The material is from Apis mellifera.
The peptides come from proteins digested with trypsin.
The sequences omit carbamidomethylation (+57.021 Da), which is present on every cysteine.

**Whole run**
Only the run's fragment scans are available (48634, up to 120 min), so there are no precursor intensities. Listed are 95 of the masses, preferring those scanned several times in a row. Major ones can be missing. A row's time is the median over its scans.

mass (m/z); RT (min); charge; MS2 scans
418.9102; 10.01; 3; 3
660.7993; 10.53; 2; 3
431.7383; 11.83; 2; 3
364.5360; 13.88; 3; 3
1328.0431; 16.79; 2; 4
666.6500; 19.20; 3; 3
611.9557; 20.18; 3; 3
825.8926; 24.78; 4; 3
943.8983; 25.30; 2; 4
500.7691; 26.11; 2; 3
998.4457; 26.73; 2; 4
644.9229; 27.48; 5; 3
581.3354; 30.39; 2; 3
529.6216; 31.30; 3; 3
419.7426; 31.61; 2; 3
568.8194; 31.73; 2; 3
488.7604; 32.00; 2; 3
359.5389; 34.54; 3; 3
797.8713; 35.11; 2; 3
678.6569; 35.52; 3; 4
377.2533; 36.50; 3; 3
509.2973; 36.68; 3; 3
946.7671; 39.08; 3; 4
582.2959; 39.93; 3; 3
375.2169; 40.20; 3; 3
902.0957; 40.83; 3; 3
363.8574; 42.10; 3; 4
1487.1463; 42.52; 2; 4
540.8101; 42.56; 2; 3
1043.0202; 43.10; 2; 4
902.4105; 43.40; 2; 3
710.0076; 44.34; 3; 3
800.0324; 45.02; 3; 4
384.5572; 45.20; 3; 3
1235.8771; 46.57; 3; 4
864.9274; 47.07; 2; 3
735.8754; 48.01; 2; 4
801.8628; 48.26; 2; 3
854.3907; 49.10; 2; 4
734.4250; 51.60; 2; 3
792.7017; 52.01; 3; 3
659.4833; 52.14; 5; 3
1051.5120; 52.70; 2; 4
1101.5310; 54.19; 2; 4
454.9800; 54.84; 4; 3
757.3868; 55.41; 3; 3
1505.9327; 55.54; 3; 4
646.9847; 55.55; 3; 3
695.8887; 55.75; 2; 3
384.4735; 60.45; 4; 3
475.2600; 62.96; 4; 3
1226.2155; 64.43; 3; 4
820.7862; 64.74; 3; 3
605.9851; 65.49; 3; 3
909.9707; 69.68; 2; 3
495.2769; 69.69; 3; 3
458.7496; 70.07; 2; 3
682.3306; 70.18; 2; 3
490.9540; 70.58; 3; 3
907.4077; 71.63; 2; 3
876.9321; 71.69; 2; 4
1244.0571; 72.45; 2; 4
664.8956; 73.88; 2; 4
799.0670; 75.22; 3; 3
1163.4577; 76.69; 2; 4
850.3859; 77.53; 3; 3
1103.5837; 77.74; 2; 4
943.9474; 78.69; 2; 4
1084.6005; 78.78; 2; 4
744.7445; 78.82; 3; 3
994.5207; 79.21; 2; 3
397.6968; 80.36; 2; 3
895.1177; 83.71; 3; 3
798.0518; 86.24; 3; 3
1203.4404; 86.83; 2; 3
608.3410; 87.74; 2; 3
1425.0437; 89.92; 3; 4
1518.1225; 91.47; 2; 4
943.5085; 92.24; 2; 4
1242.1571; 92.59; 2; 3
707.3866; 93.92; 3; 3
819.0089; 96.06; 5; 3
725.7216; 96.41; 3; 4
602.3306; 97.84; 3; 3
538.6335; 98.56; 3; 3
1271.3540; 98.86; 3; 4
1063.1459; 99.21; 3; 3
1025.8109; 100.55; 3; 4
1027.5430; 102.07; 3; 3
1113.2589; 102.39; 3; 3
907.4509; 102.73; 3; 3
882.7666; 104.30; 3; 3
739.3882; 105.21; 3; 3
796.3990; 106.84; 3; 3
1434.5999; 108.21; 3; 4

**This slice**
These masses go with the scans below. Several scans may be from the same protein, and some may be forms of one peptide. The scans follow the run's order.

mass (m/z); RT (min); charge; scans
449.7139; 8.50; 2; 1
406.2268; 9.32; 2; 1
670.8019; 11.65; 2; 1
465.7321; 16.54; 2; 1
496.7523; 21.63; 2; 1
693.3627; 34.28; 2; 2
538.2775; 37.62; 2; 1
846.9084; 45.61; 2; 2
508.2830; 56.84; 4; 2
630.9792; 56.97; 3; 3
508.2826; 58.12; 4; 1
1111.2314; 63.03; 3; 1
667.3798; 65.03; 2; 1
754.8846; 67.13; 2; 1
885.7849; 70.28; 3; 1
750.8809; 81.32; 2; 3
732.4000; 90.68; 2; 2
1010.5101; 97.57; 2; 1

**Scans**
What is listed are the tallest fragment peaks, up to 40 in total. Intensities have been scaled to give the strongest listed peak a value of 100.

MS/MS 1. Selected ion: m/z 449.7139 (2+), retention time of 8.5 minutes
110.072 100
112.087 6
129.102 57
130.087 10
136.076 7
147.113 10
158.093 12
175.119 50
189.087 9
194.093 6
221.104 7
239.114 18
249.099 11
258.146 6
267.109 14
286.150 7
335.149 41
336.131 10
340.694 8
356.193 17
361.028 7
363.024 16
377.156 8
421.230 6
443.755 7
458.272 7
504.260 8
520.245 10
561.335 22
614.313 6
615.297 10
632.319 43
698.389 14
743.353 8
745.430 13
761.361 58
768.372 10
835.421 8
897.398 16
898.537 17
Candidate: HEQMPTR (99%)
Protein: Trehalase (A8J4S9)
Peaks accounted for: imm. H 110.07, imm. R-NH3 112.09, y1-NH3 158.09, y1 175.12, a2 239.11, b2-H2O 249.10, b2 267.11, y3-NH3 356.19, b3-H2O 377.16, y4 504.26, y5-H2O 614.31, y5-NH3 615.30, y5 632.32, y6-H2O 743.35, y6 761.36

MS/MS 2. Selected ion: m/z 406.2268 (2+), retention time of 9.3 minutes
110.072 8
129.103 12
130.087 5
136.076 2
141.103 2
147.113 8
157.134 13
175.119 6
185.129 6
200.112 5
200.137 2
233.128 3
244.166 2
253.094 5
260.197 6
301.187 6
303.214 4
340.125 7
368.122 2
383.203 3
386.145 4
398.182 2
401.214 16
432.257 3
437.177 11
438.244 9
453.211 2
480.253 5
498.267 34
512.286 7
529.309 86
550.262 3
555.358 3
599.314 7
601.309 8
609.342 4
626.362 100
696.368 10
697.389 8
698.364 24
Candidate: IPYHGPK (99%)
Protein: Uncharacterized protein LOC724521 (LOC724521, A0A7M7MNC3)
Peaks accounted for: imm. H 110.07, y1-H2O 129.10, y1-NH3 130.09, imm. Y 136.08, y1 147.11, y2 244.17, y3 301.19, y4 438.24, y5 601.31, y6 698.36

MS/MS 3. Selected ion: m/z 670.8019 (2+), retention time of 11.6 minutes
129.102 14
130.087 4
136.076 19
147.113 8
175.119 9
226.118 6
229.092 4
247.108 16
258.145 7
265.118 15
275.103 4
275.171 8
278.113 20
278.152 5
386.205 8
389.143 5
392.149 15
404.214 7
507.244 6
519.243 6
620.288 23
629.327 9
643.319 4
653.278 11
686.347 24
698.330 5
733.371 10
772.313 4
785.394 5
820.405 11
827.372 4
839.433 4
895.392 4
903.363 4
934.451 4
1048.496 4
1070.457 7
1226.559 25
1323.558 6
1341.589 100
Candidate: EYNNSITDEQK (99%)
Protein: Transcription factor A, mitochondrial (LOC102654682, A0A7M7L1Z9)
Peaks accounted for: y1-H2O 129.10, y1-NH3 130.09, imm. Y 136.08, y1 147.11, y2-NH3 258.15, a2 265.12, b2-H2O 275.10, y2 275.17, y3-H2O 386.21, b3-H2O 389.14, y3 404.21, y4 519.24, y5 620.29, y6 733.37, y7 820.41, y8 934.45, y9 1048.50

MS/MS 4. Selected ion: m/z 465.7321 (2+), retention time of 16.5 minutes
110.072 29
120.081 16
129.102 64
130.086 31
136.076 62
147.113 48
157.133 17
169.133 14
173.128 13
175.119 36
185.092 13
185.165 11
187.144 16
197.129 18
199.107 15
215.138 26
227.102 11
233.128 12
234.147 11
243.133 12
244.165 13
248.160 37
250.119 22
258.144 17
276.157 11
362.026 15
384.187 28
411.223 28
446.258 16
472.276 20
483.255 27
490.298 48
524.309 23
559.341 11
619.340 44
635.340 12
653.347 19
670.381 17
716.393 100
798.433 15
Candidate: NYEIYTK (95%)
Protein: Transcription factor A, mitochondrial (LOC102654682, A0A7M7L1Z9)
Peaks accounted for: y1-H2O 129.10, y1-NH3 130.09, imm. Y 136.08, y1 147.11, y2 248.16, a2 250.12, y3 411.22, y4 524.31, y5-H2O 635.34, y5 653.35

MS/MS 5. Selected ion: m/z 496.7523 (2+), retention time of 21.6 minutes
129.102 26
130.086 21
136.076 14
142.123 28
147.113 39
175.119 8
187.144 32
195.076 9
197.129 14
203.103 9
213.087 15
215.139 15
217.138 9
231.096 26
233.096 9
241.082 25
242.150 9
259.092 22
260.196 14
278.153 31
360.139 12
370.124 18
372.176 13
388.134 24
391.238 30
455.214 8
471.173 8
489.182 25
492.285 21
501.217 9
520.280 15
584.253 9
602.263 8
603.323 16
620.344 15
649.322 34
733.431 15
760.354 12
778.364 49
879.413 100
Candidate: ITEEELMK (99%)
Protein: Omega-conotoxin-like protein 1 (H9KQJ7)
Peaks accounted for: y1-H2O 129.10, y1-NH3 130.09, y1 147.11, a2 187.14, b2-H2O 197.13, TE-CO internal 203.10, TE-H2O internal 213.09, b2 215.14, TE internal 231.10, EE-H2O internal 241.08, EE internal 259.09, y2 278.15, TEE internal 360.14, EEE-H2O internal 370.12, EEL internal 372.18, EEE internal 388.13, y3 391.24, b4-H2O 455.21, TEEE internal 489.18, EEEL internal 501.22, y4 520.28, b5-H2O 584.25, b5 602.26, y5 649.32, y6-H2O 760.35, y6 778.36, y7 879.41

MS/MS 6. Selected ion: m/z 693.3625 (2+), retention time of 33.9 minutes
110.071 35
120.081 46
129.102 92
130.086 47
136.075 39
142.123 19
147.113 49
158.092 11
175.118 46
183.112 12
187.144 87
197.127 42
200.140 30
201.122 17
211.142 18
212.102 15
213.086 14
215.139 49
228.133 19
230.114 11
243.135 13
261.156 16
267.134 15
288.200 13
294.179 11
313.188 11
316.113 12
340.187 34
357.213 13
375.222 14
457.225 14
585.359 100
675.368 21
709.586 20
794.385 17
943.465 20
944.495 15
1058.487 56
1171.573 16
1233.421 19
Candidate: ITLDNDEPIEVK (99%)
Protein: Glucose dehydrogenase [FAD, quinone] (LOC408603, A0A7M7R2N0)
Peaks accounted for: y1-H2O 129.10, y1-NH3 130.09, y1 147.11, a2 187.14, b2-H2O 197.13, PI internal 211.14, b2 215.14, EPI internal 340.19, y3-H2O 357.21, y3 375.22, y5 585.36, y8 943.47, y9 1058.49, y10 1171.57

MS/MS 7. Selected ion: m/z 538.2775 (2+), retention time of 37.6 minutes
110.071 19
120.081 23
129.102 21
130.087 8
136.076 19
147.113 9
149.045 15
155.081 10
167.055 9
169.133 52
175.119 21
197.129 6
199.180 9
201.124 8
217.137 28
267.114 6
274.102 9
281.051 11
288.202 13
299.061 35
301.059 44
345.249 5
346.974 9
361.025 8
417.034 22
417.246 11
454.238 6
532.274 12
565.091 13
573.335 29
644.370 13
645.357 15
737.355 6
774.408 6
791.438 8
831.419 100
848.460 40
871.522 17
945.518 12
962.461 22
Candidate: LMGEIDELR (99%)
Protein: RNA-binding protein Luc7-like 2 isoform X1 (LOC551987, A0A7M7RB29)
Peaks accounted for: y1 175.12, a2 217.14, y2 288.20, y3 417.25, y4 532.27, y5 645.36, y6 774.41, y7 831.42, y8 962.46

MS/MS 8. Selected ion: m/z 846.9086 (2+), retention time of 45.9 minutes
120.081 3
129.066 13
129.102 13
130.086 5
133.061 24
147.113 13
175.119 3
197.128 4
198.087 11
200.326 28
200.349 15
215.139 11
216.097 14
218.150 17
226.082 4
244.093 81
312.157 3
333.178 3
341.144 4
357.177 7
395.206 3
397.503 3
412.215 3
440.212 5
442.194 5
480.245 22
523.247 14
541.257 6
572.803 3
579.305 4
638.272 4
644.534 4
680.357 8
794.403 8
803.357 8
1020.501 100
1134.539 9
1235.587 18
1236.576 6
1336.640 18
Candidate: unassigned

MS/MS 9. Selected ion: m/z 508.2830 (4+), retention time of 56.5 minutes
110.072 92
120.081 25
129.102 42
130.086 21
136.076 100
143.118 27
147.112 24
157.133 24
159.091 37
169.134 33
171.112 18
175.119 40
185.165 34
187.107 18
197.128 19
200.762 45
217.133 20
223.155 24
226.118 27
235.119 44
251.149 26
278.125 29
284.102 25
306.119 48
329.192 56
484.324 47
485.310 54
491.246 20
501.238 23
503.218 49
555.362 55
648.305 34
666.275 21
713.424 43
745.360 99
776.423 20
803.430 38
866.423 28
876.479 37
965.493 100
Candidate: VATPHLIGVEHYVEPQIK (90%)
Protein: Uncharacterized protein LOC724521 (LOC724521, A0A7M7MNC3)
Peaks accounted for: imm. H 110.07, y1-H2O 129.10, y1-NH3 130.09, imm. Y 136.08, a2 143.12, y1 147.11, b2 171.11, y4 485.31, y7 876.48
Probably mixed in: HPMHYLPFGDGPR (3+), giving y1 175.12, b2 235.12, y3 329.19, y5 501.24, b4 503.22, y6 648.31, b5 666.28, y7 745.36

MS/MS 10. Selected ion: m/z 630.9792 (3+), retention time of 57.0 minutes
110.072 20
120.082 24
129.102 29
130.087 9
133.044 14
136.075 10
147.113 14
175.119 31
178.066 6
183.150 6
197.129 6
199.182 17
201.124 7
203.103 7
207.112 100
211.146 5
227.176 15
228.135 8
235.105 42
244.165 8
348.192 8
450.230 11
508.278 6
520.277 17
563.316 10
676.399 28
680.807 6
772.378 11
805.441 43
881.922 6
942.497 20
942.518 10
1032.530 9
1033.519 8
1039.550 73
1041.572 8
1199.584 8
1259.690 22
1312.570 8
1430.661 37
Candidate: SFLLACCPHEILSSTR (99%)
Protein: RNA-binding protein Luc7-like 2 isoform X1 (LOC551987, A0A7M7RB29)
Peaks accounted for: imm. H 110.07, imm. F 120.08, imm. C(cam) 133.04, y1 175.12, LL-CO internal 199.18, LS internal 201.12, a2 207.11, LL internal 227.18, b2 235.11, b3 348.19, y4 450.23, y9(2+) 520.28, y5 563.32, y6 676.40, y13(2+) 772.38, y7 805.44, y8 942.50, y9 1039.55, y10 1199.58, y12 1430.66

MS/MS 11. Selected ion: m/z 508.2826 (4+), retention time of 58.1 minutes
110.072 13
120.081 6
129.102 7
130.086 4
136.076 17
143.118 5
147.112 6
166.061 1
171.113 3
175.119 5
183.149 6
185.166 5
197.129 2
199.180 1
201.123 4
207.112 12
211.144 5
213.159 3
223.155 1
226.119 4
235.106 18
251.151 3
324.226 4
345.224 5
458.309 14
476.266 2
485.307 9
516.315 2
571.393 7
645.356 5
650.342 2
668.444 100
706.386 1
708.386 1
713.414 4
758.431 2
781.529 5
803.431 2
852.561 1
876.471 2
The same precursor as scan 9, but 2 min later. Shared peaks include that scan's b2, y1, y4 and y7.
Candidate: VATPHLIGVEHYVEPQIK (90%)
Protein: Uncharacterized protein LOC724521 (LOC724521, A0A7M7MNC3)
Peaks accounted for: imm. H 110.07, y1-H2O 129.10, y1-NH3 130.09, imm. Y 136.08, a2 143.12, y1 147.11, b2 171.11, y4 485.31, b12-H2O(2+) 650.34, y12(2+) 706.39, y6 713.41, y7 876.47

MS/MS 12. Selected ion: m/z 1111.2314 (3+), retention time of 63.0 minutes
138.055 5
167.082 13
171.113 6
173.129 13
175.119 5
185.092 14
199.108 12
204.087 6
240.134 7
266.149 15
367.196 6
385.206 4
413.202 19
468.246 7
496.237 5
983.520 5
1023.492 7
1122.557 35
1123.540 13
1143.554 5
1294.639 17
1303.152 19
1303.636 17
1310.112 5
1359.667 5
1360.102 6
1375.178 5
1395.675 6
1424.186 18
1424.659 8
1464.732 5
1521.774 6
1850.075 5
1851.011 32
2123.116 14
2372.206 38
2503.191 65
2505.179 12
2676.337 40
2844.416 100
Candidate: STTPTPAATMSYSANPFATATAPPRPTINQIR (90%)
Protein: Epsin-2 isoform X1 (LOC413680, A0A7M7MRN5)
Peaks accounted for: y1 175.12, PAA internal 240.13, APP internal 266.15, PTPA internal 367.20, b26(2+) 1294.64, y24(2+) 1303.15, y28-NH3(2+) 1464.73, y29(2+) 1521.77, y17 1851.01, y20 2123.12, y25 2676.34, y27 2844.42

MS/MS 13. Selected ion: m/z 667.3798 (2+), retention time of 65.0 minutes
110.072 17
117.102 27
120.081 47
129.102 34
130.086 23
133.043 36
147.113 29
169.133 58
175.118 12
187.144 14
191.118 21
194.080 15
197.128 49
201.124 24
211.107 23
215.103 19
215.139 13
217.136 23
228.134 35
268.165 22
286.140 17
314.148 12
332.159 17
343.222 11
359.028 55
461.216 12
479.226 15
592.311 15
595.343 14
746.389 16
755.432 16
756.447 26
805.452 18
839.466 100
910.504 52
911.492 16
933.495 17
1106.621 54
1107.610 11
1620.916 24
Candidate: VQPVAPFSFITK (90%)
Protein: Nucleolin 1 isoform X1 (LOC725047, A0A7M7G247)
Peaks accounted for: imm. F 120.08, y1-H2O 129.10, y1-NH3 130.09, y1 147.11, b2-NH3 211.11, b2 228.13, PVA internal 268.17, PFS-H2O internal 314.15, PFS internal 332.16, PFSF internal 479.23, PFSFI internal 592.31, y5 595.34, y7 839.47, y8 910.50, y10 1106.62

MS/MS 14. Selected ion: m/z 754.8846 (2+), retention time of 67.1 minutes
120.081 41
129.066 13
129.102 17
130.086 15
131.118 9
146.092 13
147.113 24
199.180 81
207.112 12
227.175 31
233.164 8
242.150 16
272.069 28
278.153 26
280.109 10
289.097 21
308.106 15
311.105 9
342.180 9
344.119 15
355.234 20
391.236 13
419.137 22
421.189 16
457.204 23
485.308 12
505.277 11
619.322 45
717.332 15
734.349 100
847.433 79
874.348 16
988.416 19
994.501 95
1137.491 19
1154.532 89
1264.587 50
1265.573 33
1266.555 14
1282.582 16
Candidate: LLQCFIDNNLMK (99%)
Protein: OBP13 (Obp13, A0A7M6UMJ2)
Peaks accounted for: imm. F 120.08, y1-H2O 129.10, y1-NH3 130.09, y1 147.11, a2 199.18, b2 227.18, LQ internal 242.15, y2 278.15, CF-CO internal 280.11, QC internal 289.10, CF internal 308.11, NNL internal 342.18, DNN internal 344.12, b3 355.23, y3 391.24, CFI internal 421.19, IDNN internal 457.20, y4 505.28, y5 619.32, y6 734.35, y7 847.43, y8 994.50, y9 1154.53, y10-H2O 1264.59, y10-NH3 1265.57, y10 1282.58

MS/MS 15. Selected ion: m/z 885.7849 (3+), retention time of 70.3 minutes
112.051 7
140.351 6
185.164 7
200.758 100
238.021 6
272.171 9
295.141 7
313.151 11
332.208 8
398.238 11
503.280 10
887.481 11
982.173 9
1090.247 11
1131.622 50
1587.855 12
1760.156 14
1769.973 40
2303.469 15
Candidate: unknown

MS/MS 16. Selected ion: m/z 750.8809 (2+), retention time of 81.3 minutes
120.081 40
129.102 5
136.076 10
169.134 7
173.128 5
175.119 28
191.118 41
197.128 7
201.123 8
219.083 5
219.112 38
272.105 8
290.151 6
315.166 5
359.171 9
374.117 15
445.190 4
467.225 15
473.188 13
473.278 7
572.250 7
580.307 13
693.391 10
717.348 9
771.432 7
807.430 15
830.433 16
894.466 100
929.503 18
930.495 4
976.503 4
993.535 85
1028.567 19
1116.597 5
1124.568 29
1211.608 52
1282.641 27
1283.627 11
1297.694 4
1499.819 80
Candidate: AFASMVSNLLYER (99%)
Protein: Proteasome subunit beta (552579, A0A7M7TG32)
Peaks accounted for: imm. F 120.08, imm. Y 136.08, y1 175.12, a2 191.12, b2 219.11, b3 290.15, SNL internal 315.17, b4-H2O 359.17, y3 467.23, y4 580.31, y5 693.39, y6 807.43, y7 894.47, y8-NH3 976.50, y8 993.54, y9 1124.57, y10 1211.61, y11 1282.64

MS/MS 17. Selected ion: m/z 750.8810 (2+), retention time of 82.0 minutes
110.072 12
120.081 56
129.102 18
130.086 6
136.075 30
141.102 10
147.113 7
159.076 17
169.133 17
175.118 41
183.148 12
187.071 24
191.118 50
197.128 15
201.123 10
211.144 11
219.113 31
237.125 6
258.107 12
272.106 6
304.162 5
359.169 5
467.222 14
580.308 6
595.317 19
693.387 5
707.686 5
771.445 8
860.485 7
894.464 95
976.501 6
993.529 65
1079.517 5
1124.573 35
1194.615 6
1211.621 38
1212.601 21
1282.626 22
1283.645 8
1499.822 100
Same precursor as scan 16. The peaks in common include that scan's y3, y4, y5, y7, y8, y9, y10 and y11.
Candidate: AFASMVSNLLYER (99%)
Protein: Proteasome subunit beta (552579, A0A7M7TG32)
Peaks accounted for: imm. F 120.08, imm. Y 136.08, AS internal 159.08, y1 175.12, a2 191.12, b2 219.11, y2 304.16, b4-H2O 359.17, y3 467.22, y4 580.31, y5 693.39, y7 894.46, y8-NH3 976.50, y8 993.53, y9 1124.57, y10 1211.62, y11 1282.63

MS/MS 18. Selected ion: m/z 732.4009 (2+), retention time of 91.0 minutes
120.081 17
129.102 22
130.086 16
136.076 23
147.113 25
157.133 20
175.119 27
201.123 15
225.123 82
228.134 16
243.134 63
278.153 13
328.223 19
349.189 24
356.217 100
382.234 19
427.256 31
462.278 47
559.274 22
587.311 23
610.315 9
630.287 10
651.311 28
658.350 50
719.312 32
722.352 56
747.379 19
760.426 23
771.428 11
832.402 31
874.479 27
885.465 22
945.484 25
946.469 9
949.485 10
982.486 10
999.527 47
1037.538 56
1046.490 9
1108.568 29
Candidate: [Acetyl]-SILAYNGGAIIAMK (99%)
Protein: Proteasome subunit beta (552579, A0A7M7TG32)
Peaks accounted for: y1-H2O 129.10, y1-NH3 130.09, imm. Y 136.08, y1 147.11, b2-H2O 225.12, b2 243.13, y2 278.15, a3 328.22, y3 349.19, b3 356.22, b4 427.26, y4 462.28, y8 760.43, y9 874.48, y10 1037.54, y11 1108.57

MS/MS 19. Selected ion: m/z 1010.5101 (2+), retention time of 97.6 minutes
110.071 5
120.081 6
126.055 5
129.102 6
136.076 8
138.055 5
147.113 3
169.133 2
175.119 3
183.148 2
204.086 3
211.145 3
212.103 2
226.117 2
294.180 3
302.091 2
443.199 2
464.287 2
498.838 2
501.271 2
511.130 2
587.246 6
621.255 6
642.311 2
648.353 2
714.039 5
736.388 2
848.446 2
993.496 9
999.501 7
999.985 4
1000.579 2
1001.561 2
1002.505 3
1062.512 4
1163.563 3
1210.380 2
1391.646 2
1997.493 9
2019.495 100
Candidate: none found

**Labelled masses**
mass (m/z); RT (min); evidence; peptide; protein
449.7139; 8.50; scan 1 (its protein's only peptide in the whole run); HEQMPTR; Trehalase (A8J4S9) (rests on one peptide)
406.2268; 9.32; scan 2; IPYHGPK; Uncharacterized protein LOC724521 (A0A7M7MNC3)
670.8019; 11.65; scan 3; EYNNSITDEQK; Transcription factor A, mitochondrial (A0A7M7L1Z9)
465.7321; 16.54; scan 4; NYEIYTK; Transcription factor A, mitochondrial (A0A7M7L1Z9)
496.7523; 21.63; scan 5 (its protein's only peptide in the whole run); ITEEELMK; Omega-conotoxin-like protein 1 (H9KQJ7) (rests on one peptide)
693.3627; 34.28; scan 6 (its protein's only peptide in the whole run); ITLDNDEPIEVK; Glucose dehydrogenase [FAD, quinone] (A0A7M7R2N0) (rests on one peptide)
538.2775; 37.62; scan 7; LMGEIDELR; RNA-binding protein Luc7-like 2 isoform X1 (A0A7M7RB29)
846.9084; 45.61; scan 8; unlabelled; -
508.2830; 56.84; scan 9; VATPHLIGVEHYVEPQIK; Uncharacterized protein LOC724521 (A0A7M7MNC3)
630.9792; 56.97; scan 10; SFLLACCPHEILSSTR; RNA-binding protein Luc7-like 2 isoform X1 (A0A7M7RB29)
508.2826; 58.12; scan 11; VATPHLIGVEHYVEPQIK; Uncharacterized protein LOC724521 (A0A7M7MNC3)
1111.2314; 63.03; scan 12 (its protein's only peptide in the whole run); STTPTPAATMSYSANPFATATAPPRPTINQIR; Epsin-2 isoform X1 (A0A7M7MRN5) (rests on one peptide)
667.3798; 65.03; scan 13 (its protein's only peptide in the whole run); VQPVAPFSFITK; Nucleolin 1 isoform X1 (A0A7M7G247) (rests on one peptide)
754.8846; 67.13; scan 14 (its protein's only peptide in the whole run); LLQCFIDNNLMK; Obp13 (rests on one peptide)
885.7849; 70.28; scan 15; unlabelled; -
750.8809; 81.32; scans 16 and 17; AFASMVSNLLYER; Proteasome subunit beta (A0A7M7TG32)
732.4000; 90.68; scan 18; [Acetyl]-SILAYNGGAIIAMK; Proteasome subunit beta (A0A7M7TG32)
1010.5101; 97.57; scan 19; unlabelled; -

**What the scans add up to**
- Scans 2, 9 and 11: 2 peptides of Uncharacterized protein LOC724521 (LOC724521, A0A7M7MNC3). These scans cover residues 149-173 of its 186 residues.
- Scans 3 and 4: 2 peptides of Transcription factor A, mitochondrial (LOC102654682, A0A7M7L1Z9). These scans cover residues 103-109 and 113-123 of its 245 residues.
- Scans 7 and 10: 2 peptides of RNA-binding protein Luc7-like 2 isoform X1 (LOC551987, A0A7M7RB29). These scans cover residues 38-53 and 155-163 of its 364 residues.
- Scans 16, 17 and 18: 2 peptides of Proteasome subunit beta (552579, A0A7M7TG32). These scans cover residues 2-15 and 86-98 of its 205 residues.